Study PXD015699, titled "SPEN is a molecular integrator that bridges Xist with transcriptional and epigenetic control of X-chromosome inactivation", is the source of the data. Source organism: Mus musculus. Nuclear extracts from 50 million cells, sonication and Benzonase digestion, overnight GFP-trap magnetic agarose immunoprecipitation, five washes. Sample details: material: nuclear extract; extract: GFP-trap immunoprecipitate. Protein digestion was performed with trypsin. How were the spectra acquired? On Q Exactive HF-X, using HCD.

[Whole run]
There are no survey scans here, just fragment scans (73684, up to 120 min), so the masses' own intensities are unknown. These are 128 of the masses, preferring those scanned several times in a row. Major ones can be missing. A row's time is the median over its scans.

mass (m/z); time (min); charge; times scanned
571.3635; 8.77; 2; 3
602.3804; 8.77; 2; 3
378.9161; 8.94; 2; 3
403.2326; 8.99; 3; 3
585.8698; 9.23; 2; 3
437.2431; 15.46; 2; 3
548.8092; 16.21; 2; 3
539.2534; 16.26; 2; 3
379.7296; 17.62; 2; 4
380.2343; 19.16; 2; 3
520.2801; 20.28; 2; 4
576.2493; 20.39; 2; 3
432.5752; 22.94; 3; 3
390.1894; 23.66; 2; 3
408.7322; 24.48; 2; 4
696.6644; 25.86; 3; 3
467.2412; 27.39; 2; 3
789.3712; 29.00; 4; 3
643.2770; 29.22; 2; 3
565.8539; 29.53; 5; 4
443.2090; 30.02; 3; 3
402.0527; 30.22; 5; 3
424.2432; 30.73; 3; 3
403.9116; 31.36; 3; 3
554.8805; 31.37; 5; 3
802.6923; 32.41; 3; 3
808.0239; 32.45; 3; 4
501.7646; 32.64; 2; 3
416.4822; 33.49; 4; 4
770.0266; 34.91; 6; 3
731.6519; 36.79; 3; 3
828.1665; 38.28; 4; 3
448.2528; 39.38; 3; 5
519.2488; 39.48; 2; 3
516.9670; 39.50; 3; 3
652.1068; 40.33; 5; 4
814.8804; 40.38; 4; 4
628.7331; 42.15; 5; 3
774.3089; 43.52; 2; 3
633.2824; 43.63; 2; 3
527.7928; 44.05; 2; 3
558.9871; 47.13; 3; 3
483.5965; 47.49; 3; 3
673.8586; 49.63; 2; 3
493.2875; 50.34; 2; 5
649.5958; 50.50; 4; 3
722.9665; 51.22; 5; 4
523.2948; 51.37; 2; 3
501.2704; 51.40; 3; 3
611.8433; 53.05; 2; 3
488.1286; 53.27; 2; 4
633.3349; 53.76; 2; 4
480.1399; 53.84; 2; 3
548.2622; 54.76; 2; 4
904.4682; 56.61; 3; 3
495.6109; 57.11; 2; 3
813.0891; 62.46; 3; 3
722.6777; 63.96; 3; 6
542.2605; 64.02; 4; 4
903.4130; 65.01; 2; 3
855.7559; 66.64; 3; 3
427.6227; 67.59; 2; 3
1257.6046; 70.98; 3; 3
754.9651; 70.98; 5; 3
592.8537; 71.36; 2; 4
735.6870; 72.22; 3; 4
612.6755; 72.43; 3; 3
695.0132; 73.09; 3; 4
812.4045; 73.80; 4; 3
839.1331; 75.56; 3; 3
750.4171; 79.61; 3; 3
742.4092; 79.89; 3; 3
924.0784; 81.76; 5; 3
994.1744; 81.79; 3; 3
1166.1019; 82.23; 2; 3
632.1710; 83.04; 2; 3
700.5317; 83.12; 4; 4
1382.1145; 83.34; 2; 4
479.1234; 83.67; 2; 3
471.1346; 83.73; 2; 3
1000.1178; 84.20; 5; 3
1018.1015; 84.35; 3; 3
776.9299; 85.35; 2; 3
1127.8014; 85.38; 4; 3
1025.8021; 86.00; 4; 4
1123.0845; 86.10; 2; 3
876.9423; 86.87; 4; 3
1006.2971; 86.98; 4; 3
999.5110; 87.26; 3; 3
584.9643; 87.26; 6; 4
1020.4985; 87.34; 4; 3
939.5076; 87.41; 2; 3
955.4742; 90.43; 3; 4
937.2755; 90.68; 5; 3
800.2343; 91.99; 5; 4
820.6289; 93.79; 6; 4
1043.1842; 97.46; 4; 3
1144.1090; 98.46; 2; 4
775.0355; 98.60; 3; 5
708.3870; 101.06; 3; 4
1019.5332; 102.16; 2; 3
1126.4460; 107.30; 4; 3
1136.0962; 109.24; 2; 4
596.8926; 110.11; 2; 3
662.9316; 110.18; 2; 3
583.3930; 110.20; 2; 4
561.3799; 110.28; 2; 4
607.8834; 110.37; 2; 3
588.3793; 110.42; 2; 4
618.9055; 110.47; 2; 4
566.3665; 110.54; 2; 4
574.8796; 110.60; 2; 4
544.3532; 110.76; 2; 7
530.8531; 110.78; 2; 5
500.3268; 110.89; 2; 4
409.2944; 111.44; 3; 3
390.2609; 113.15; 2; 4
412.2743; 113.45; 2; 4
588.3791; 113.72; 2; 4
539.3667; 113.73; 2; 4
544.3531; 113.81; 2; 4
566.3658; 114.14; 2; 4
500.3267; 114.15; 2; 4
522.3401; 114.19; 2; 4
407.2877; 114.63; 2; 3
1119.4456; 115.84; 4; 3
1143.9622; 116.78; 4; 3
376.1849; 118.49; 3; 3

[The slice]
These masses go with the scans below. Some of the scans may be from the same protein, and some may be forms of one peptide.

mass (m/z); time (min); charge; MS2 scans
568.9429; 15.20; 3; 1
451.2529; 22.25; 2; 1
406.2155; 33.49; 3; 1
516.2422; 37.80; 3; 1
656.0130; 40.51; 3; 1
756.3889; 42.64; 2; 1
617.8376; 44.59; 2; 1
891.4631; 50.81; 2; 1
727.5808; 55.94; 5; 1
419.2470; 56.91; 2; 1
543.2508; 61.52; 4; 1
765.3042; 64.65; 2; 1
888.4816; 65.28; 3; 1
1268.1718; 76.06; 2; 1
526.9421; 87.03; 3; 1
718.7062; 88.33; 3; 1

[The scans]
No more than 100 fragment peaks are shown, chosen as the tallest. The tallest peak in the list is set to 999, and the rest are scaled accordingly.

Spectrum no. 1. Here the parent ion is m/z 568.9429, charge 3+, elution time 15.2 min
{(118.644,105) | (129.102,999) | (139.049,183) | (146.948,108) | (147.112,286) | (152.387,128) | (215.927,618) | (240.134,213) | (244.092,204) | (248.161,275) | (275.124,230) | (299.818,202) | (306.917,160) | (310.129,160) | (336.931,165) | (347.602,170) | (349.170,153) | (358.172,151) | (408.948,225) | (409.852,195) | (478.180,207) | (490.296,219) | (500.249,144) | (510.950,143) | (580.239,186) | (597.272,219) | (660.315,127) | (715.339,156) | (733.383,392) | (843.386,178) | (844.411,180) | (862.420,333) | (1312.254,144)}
Ion assignments:
* 129.102 = y1-H2O
* 147.112 = y1
* 240.134 = b2-NH3
* 244.092 = internal EN
* 248.161 = y2
* 349.170 = b6-H2O 2+
* 358.172 = b6 2+
* 490.296 = y4
* 500.249 = b4
* 597.272 = b5-NH3
* 660.315 = y11 2+
* 715.339 = b6
* 733.383 = y6
* 843.386 = b7
* 844.411 = y7-H2O
* 862.420 = y7
Proposed peptide: KQENNTQENENKTK
How sure: confident

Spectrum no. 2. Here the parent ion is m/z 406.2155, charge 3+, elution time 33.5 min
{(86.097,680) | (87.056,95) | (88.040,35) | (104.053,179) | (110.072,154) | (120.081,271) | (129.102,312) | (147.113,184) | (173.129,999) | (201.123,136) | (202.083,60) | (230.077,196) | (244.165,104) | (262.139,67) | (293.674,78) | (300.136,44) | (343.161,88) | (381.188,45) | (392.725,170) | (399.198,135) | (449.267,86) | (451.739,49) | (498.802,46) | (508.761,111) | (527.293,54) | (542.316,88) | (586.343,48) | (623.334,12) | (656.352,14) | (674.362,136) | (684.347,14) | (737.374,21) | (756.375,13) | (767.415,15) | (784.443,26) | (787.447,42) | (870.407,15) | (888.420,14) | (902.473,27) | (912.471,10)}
Ion assignments:
* 86.097 = Imm-L/I
* 87.056 = Imm-N
* 88.040 = Imm-D
* 110.072 = Imm-H
* 120.081 = Imm-F
* 129.102 = y1-H2O
* 147.113 = y1
* 173.129 = a2
* 201.123 = b2
* 202.083 = internal ND-CO
* 230.077 = internal ND
* 262.139 = y2
* 343.161 = internal IND
* 381.188 = y3-H2O
* 399.198 = y3
* 451.739 = y7 2+
* 508.761 = y8 2+
* 527.293 = y4
* 656.352 = y5-H2O
* 674.362 = y5
* 787.447 = y6
* 902.473 = y7
Proposed peptide: SINDIFKHDK
How sure: confident

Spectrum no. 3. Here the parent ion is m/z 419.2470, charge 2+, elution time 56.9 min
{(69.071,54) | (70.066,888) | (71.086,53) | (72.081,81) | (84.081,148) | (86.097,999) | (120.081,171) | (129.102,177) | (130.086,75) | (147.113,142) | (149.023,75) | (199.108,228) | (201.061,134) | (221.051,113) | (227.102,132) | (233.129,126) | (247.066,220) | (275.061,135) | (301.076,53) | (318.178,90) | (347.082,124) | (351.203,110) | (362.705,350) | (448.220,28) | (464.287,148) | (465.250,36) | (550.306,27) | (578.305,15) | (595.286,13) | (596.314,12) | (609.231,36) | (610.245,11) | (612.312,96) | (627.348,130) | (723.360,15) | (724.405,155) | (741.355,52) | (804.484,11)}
Ion assignments:
* 70.066 = Imm-P
* 84.081 = Imm-K-NH3
* 86.097 = Imm-L/I
* 120.081 = Imm-F
* 129.102 = y1-H2O
* 130.086 = y1-NH3
* 147.113 = y1
* 351.203 = y3
* 362.705 = y6 2+
* 464.287 = y4
* 627.348 = y5
* 724.405 = y6
Proposed peptide: IPYLGFK
How sure: confident

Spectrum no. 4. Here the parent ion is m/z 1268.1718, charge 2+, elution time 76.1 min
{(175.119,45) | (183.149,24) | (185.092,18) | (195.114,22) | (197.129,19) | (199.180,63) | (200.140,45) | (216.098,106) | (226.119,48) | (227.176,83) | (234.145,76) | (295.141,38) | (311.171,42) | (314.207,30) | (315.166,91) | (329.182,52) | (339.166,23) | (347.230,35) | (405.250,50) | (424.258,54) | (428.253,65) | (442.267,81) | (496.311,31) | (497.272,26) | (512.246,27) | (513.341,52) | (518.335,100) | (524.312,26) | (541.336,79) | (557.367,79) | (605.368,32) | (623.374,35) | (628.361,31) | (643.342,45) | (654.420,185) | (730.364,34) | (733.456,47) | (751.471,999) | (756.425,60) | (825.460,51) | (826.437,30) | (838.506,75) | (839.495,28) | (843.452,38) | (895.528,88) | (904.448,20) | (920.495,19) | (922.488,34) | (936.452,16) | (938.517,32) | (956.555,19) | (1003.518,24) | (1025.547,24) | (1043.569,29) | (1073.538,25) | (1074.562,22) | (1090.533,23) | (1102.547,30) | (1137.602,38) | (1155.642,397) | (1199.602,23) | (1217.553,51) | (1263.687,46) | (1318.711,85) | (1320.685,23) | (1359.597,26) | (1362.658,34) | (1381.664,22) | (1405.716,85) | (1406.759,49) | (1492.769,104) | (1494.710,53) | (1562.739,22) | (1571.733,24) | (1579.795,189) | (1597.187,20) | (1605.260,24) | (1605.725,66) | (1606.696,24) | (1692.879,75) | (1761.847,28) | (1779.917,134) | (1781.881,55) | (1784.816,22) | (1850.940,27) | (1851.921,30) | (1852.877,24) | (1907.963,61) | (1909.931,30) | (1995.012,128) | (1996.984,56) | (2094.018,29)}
Ion assignments:
* 185.092 = internal SP
* 195.114 = internal PP
* 199.180 = a2
* 216.098 = internal SQ
* 227.176 = b2
* 234.145 = y2
* 311.171 = internal LSQ-H2O
* 314.207 = b3
* 315.166 = internal SQV
* 329.182 = internal LSQ
* 339.166 = internal GSPP
* 347.230 = y3
* 405.250 = internal PPPL
* 424.258 = b4-H2O
* 428.253 = internal LSQV
* 442.267 = b4
* 513.341 = a5
* 518.335 = internal PPPLI
* 524.312 = b5-NH3
* 541.336 = b5
* 557.367 = y5
* 605.368 = internal PPPLIS
* 628.361 = b6
* 654.420 = y6
* 733.456 = y7-H2O
* 751.471 = y7
* 756.425 = b8
* 825.460 = b9-H2O
* 826.437 = b9-NH3
* 838.506 = y8
* 843.452 = b9
* 895.528 = y9
* 938.517 = b10-H2O
* 956.555 = b10
* 1025.547 = b11-H2O
* 1043.569 = b11
* 1155.642 = y11
* 1318.711 = y12
* 1405.716 = y13
* 1492.769 = y14
* 1579.795 = y15
* 1692.879 = y16
* 1779.917 = y17
* 1850.940 = y18
* 1907.963 = y19
* 1995.012 = y20
Proposed peptide: LLSQVSGASLSSSYPYGSPPPLISK
How sure: confident

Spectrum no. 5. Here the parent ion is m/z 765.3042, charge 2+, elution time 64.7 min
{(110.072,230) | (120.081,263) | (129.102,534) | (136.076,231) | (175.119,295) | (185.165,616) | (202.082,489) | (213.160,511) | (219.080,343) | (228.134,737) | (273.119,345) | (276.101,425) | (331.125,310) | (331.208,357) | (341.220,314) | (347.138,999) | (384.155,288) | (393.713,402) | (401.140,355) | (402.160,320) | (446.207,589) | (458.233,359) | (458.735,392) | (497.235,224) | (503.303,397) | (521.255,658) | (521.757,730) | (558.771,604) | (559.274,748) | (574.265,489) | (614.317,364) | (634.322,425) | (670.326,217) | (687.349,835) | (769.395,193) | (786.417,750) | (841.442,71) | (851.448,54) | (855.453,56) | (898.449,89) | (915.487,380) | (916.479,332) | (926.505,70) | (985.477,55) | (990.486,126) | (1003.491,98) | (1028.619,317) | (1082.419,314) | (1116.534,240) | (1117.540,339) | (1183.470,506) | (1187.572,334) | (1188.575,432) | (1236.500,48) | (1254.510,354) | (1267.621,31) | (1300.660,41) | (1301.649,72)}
Ion assignments:
* 175.119 = y1
* 276.101 = b3
* 331.208 = y3
* 347.138 = b4
* 1082.419 = y10
* 1183.470 = y11
* 1236.500 = y12-H2O
* 1254.510 = y12
Proposed peptide: SGMATCE[Dehydrated]MCGM[Oxidation]VGVR
How sure: unlikely
Other candidates: SGMATCE[Dehydrated]M[Oxidation]CGMVGVR, unlikely
Too few site-determining ions to place the modification firmly.

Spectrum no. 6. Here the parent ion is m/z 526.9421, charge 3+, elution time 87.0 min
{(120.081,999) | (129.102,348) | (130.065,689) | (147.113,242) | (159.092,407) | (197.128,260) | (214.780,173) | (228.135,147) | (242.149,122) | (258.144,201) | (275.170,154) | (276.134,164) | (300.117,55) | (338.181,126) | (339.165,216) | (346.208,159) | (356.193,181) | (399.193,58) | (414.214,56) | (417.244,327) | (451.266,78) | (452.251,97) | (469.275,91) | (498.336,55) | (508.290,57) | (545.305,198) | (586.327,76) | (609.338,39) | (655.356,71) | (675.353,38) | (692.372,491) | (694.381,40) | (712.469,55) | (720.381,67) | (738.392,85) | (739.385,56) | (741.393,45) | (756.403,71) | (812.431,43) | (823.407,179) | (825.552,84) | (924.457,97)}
Ion assignments:
* 120.081 = Imm-F
* 129.102 = y1-H2O
* 147.113 = y1
* 159.092 = Imm-W
* 228.135 = internal IN
* 242.149 = b2
* 258.144 = y2-NH3
* 275.170 = y2
* 276.134 = internal FQ
* 338.181 = b3-H2O
* 339.165 = b3-NH3
* 346.208 = y3
* 356.193 = b3
* 414.214 = internal NLW
* 417.244 = y4
* 451.266 = b4-H2O
* 452.251 = b4-NH3
* 469.275 = b4
* 545.305 = y5
* 655.356 = b5
* 675.353 = y6-NH3
* 692.372 = y6
* 738.392 = b6-H2O
* 739.385 = b6-NH3
* 756.403 = b6
* 823.407 = y7
* 924.457 = y8
Proposed peptide: QINLWTMFQAAQK
How sure: confident

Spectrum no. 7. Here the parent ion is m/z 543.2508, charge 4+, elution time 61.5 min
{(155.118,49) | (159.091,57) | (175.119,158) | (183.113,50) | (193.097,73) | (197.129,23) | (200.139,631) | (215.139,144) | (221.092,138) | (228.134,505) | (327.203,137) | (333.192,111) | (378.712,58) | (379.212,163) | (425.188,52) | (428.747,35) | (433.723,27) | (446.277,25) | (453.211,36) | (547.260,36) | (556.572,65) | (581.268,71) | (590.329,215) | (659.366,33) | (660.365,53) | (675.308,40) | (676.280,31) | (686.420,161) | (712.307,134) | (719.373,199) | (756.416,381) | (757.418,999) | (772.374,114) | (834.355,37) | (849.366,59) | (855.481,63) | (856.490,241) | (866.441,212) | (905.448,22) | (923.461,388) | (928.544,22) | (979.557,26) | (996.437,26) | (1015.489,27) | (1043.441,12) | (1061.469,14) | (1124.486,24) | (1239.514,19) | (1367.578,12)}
Ion assignments:
* 175.119 = y1
* 215.139 = a2
* 425.188 = y6 2+
* 453.211 = y3
* 556.572 = y13 3+
* 581.268 = y4
* 712.307 = y5
* 834.355 = y13 2+
* 849.366 = y6
* 996.437 = y7
* 1124.486 = y9
* 1239.514 = y10
* 1367.578 = y11
Proposed peptide: IELFHYQDGAFHMQYDR
How sure: probable
Looks chimeric with: YGFEGSLWK, charge 2, m/z 543.77; its peaks: b2 221.092, y2 333.192, y3 446.277, y5 590.329, y6 719.373, y7 866.441, y8 923.461

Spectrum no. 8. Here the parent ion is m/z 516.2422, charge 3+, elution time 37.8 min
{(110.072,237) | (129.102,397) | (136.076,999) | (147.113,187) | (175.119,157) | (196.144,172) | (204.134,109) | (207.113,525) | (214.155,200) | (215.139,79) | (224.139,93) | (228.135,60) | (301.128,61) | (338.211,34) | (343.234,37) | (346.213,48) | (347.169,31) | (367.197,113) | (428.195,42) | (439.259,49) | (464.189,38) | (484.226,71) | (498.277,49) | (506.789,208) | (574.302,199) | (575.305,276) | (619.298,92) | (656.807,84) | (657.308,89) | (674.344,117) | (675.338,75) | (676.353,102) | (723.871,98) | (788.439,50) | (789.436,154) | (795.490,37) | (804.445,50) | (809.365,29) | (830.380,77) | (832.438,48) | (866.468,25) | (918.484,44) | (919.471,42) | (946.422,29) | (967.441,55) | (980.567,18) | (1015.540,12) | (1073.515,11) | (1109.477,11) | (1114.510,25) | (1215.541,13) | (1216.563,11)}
Ion assignments:
* 110.072 = Imm-H
* 129.102 = y1-H2O
* 136.076 = Imm-Y
* 147.113 = y1
* 204.134 = y2
* 207.113 = a2
* 301.128 = internal HY
* 367.197 = y3
* 464.189 = internal HYY
* 484.226 = y7 2+
* 656.807 = y10 2+
* 657.308 = y10 2+ isotope
* 809.365 = internal PTFHYY
* 830.380 = y6
* 967.441 = y7
* 1114.510 = y8
Proposed peptide: AYPTFHYYHYGK
How sure: confident

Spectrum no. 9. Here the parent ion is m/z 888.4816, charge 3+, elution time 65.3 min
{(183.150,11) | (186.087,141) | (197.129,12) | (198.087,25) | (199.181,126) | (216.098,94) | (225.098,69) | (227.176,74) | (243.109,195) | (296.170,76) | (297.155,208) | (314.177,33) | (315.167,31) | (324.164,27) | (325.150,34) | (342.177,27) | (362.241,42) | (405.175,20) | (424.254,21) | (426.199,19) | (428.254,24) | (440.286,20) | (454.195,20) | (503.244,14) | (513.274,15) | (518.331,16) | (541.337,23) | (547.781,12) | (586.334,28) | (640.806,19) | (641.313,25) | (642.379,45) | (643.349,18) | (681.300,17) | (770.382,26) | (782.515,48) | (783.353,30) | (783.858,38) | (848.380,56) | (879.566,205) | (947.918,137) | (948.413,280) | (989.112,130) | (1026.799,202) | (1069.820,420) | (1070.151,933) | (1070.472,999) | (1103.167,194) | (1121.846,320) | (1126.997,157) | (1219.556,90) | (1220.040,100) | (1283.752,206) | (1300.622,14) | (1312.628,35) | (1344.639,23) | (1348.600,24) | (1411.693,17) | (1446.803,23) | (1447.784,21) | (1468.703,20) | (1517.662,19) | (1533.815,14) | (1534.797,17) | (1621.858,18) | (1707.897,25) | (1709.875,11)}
Against scan 4, the neutral mass is about 128.09 Da heavier. Recurring here: that scan's b2 and b5. Moved by the same mass: that scan's y2 to 362.241 (y3 here), y6 to 782.515 (y7 here), y7 to 879.566 (y8 here), y11 to 1283.752 (y12 here), y12 to 1446.803 (y13 here).
Ion assignments:
* 199.181 = a2
* 227.176 = b2
* 362.241 = y3
* 424.254 = b4-H2O
* 440.286 = y8 2+
* 541.337 = b5
* 642.379 = y12 2+
* 782.515 = y7
* 879.566 = y8
* 1283.752 = y12
* 1446.803 = y13
* 1533.815 = y14
* 1707.897 = y16
Proposed peptide: LLSQVSGASLSSSYPYGSPPPLISKK
How sure: probable

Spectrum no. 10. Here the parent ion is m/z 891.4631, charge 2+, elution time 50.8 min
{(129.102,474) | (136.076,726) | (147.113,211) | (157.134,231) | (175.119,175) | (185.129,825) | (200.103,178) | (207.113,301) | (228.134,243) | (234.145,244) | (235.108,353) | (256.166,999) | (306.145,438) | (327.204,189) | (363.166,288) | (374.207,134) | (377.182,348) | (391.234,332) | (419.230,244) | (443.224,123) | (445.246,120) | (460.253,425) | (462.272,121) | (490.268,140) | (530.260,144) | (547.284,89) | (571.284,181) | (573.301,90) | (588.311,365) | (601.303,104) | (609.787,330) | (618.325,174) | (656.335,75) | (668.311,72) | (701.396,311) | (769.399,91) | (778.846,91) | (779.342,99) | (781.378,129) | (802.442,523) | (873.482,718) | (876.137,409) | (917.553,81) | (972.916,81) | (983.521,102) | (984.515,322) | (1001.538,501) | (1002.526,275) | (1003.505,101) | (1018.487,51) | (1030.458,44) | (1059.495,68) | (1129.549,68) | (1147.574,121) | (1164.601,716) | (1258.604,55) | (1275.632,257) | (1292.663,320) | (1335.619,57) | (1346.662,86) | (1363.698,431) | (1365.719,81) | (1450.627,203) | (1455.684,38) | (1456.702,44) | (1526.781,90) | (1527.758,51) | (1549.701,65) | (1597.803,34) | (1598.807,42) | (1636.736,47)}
Ion assignments:
* 129.102 = y1-H2O
* 136.076 = Imm-Y
* 147.113 = y1
* 157.134 = a2
* 185.129 = b2
* 200.103 = internal AQ
* 207.113 = internal AY-CO
* 235.108 = internal AY
* 256.166 = b3
* 306.145 = internal AAY
* 363.166 = internal YAQ
* 377.182 = internal AAYA
* 391.234 = a4
* 419.230 = b4
* 443.224 = y4-NH3
* 460.253 = y4
* 462.272 = a5
* 490.268 = b5
* 571.284 = y5-NH3
* 588.311 = y5
* 601.303 = b6-NH3
* 618.325 = b6
* 701.396 = y6
* 802.442 = y7
* 873.482 = y8
* 983.521 = y9-H2O
* 984.515 = y9-NH3
* 1001.538 = y9
* 1147.574 = y10-NH3
* 1164.601 = y10
* 1275.632 = y11-NH3
* 1292.663 = y11
* 1346.662 = y12-NH3
* 1363.698 = y12
* 1597.803 = y14
* 1598.807 = y14 isotope
Proposed peptide: LAAYAQYQATLQNQAK
How sure: confident
Looks chimeric with: MDRDLGSVQGFEDVSK, charge 2, m/z 891.92; its peaks: y2 234.145, y7 781.378, b10 1059.495, b13 1450.627, b14 1549.701, b15 1636.736

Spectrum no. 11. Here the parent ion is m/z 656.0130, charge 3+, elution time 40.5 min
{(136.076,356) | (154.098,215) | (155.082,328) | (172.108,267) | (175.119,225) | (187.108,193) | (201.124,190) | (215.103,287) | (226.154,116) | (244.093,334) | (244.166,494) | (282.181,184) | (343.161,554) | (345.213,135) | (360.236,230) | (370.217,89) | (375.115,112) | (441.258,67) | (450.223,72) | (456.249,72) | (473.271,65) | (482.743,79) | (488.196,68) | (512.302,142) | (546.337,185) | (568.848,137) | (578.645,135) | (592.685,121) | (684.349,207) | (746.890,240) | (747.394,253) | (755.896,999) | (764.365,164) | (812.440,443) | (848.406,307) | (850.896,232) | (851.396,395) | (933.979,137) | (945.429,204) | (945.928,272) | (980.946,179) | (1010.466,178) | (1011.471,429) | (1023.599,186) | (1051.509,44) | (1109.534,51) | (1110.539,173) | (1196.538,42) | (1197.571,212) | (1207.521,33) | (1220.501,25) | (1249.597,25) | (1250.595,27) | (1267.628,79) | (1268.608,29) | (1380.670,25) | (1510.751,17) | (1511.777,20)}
Ion assignments:
* 187.108 = a2
* 215.103 = b2
* 226.154 = y2-H2O
* 244.166 = y2
* 343.161 = b3
* 345.213 = y3
* 375.115 = internal GSDD
* 456.249 = b4
* 473.271 = y4
* 512.302 = y9 2+
* 568.848 = y10 2+
* 746.890 = y14-H2O 2+
* 747.394 = y14-H2O 2+ isotope
* 755.896 = y14 2+
* 812.440 = y15 2+
* 933.979 = y17 2+
* 1023.599 = y9
Proposed peptide: VDQLGSDDIHTALKQTPK
How sure: confident

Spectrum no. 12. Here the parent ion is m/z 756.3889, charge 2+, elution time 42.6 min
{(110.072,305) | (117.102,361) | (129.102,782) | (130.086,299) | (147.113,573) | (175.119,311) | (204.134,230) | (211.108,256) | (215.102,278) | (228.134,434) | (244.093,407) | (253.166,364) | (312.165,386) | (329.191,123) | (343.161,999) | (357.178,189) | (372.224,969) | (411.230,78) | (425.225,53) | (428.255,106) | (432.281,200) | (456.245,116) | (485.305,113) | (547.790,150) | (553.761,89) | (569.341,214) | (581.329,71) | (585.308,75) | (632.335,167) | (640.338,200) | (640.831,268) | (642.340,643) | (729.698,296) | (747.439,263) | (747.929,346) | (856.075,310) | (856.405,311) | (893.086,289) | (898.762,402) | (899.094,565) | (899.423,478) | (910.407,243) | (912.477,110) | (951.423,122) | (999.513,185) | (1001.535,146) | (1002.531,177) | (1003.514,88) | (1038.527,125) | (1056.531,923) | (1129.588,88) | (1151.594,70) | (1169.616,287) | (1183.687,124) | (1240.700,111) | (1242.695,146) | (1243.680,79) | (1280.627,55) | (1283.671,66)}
Compared with scan 11, this peptide measures about 454.25 Da lighter. Shared peaks include scan 11's b2, b3 and b4. Shifted by that mass, divided by the ion's charge: that scan's y9 to 569.341 (y5 here), y15 2+ to 585.308 (y11 2+ here).
Ion assignments:
* 110.072 = Imm-H
* 129.102 = y1-H2O
* 130.086 = y1-NH3
* 147.113 = y1
* 215.102 = b2
* 343.161 = b3
* 357.178 = internal DQL
* 432.281 = y4
* 456.245 = b4
* 569.341 = y5
* 585.308 = y11 2+
* 640.338 = y12-H2O 2+
* 640.831 = y12-NH3 2+
* 912.477 = y8
* 999.513 = y9
* 1038.527 = y10-H2O
* 1056.531 = y10
* 1169.616 = y11
Proposed peptide: VDQLGSDDIHTALK
How sure: confident
Looks chimeric with: LRLQAQSLSSVGPR, charge 2, m/z 756.44; its peaks: y1 175.119, y3 329.191, y10 1001.535, y11 1129.588, b12 1240.700

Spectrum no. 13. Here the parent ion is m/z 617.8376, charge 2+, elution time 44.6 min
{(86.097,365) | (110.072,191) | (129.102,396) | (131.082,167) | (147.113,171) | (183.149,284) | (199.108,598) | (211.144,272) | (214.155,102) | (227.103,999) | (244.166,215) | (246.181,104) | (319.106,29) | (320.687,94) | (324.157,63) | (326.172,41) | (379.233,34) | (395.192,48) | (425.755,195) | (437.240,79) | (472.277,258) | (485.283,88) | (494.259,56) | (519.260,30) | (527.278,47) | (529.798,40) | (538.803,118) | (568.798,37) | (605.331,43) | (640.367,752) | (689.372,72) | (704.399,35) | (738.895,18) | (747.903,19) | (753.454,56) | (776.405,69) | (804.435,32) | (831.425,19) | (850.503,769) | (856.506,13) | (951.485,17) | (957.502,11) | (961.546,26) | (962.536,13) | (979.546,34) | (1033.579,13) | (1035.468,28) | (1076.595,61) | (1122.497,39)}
Ion assignments:
* 86.097 = Imm-L/I
* 129.102 = y1-H2O
* 131.082 = a2
* 147.113 = y1
* 183.149 = internal PL-CO
* 199.108 = internal PE-CO
* 211.144 = internal PL
* 227.103 = internal PE
* 246.181 = y2
* 320.687 = y6 2+
* 324.157 = internal PEP
* 326.172 = internal PEV
* 379.233 = internal PLPA
* 395.192 = internal APEP
* 425.755 = y8 2+
* 437.240 = internal PEPL
* 472.277 = y4
* 494.259 = internal PAPEV
* 529.798 = y10-H2O 2+
* 538.803 = y10 2+
* 605.331 = internal PEPLPA
* 640.367 = y6
* 753.454 = y7
* 850.503 = y8
* 979.546 = y9
* 1076.595 = y10
Proposed peptide: SAPEPLPAPEVK
How sure: confident

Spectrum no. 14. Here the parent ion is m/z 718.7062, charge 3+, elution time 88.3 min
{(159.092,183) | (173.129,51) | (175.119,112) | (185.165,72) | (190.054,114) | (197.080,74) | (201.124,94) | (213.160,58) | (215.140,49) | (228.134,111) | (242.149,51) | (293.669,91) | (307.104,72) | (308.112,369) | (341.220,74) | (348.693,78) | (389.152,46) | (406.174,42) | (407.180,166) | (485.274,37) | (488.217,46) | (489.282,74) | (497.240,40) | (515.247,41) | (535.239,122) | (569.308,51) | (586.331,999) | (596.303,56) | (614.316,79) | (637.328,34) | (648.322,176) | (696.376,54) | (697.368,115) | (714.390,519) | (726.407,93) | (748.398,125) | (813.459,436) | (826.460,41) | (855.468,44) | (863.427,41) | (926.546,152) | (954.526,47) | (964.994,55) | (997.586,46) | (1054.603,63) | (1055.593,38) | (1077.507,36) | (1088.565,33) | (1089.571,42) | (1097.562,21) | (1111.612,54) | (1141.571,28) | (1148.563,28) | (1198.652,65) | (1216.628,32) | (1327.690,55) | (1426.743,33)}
Ion assignments: no assignments
Proposed peptide: not identified

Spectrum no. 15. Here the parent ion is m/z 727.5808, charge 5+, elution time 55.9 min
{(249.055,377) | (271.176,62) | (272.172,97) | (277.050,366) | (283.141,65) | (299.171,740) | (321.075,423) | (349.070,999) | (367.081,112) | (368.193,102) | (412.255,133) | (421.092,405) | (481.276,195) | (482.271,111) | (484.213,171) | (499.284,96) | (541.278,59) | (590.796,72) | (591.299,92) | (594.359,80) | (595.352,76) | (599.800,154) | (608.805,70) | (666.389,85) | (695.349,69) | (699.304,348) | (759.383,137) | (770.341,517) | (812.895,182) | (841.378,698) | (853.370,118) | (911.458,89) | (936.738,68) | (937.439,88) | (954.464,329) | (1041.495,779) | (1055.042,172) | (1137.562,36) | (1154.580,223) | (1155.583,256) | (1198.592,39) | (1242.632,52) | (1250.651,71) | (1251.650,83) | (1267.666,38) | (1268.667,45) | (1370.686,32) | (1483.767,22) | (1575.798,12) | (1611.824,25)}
Ion assignments:
* 272.172 = y2
* 591.299 = b5
* 599.800 = b12-H2O 2+
* 608.805 = b12 2+
* 759.383 = b7
* 911.458 = y16-H2O 2+
* 1055.042 = y19 2+
* 1155.583 = y10
* 1198.592 = b12-H2O
* 1242.632 = y11
* 1370.686 = y12
* 1483.767 = y13
* 1611.824 = y14
Proposed peptide: HRPEAPAPSVSSPPLPTAEVQLQSAEISKEPEPR at M+2
How sure: probable

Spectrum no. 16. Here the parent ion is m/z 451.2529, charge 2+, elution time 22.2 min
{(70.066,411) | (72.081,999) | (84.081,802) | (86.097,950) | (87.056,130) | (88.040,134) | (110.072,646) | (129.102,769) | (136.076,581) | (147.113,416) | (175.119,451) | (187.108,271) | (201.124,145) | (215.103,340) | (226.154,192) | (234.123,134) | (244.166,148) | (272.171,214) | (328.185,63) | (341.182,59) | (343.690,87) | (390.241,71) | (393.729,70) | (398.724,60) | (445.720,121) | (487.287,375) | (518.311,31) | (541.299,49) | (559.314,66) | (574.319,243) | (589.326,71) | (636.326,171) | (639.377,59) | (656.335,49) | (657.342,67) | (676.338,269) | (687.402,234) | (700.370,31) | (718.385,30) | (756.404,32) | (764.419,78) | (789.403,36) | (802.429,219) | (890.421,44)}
Ion assignments:
* 70.066 = Imm-P
* 72.081 = Imm-V
* 84.081 = Imm-K-NH3
* 86.097 = Imm-L/I
* 88.040 = Imm-D
* 129.102 = y1-H2O
* 147.113 = y1
* 187.108 = a2
* 201.124 = internal LS
* 215.103 = b2
* 226.154 = internal PK
* 328.185 = b3
* 341.182 = internal PKD
* 487.287 = y4
* 574.319 = y5
* 687.402 = y6
* 802.429 = y7
Proposed peptide: VDLSPKDK
How sure: confident

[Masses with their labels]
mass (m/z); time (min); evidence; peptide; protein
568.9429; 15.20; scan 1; KQENNTQENENKTK; Arid5b
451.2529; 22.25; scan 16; VDLSPKDK; Pdia5
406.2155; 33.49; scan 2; SINDIFKHDK; Arid5b
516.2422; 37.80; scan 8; AYPTFHYYHYGK; Pdia5
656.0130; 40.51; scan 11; VDQLGSDDIHTALKQTPK; Arid5b
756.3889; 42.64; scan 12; VDQLGSDDIHTALK; Arid5b
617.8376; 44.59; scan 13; SAPEPLPAPEVK; Arid5b
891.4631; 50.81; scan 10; LAAYAQYQATLQNQAK; Mbtd1
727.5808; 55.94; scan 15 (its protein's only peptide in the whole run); HRPEAPAPSVSSPPLPTAEVQLQSAEISKEPEPR at M+2; Scnm1 (rests on one peptide)
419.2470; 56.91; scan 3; IPYLGFK; Arid5b
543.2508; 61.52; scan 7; IELFHYQDGAFHMQYDR; Pdia5
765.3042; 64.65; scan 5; SGMATCE[Dehydrated]MCGM[Oxidation]VGVR (only a guess); Mbtd1, if the peptide is right
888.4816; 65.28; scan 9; LLSQVSGASLSSSYPYGSPPPLISKK; Arid5b
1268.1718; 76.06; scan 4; LLSQVSGASLSSSYPYGSPPPLISK; Arid5b
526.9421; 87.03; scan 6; QINLWTMFQAAQK; Arid5b
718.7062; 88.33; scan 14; no label; -

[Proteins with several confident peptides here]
- Scans 1, 2, 3, 4, 6, 9, 11, 12 and 13: 9 peptides of AT-rich interactive domain-containing protein 5B (Arid5b, Q8BM75). These scans cover residues 343-362, 425-438, 483-494, 630-647, 695-720 and 768-777 of its 1188 residues.
- Scans 7, 8 and 16: 3 peptides of Protein disulfide-isomerase A5 (Pdia5, Q921X9). These scans cover residues 97-104, 106-122 and 470-481 of its 517 residues.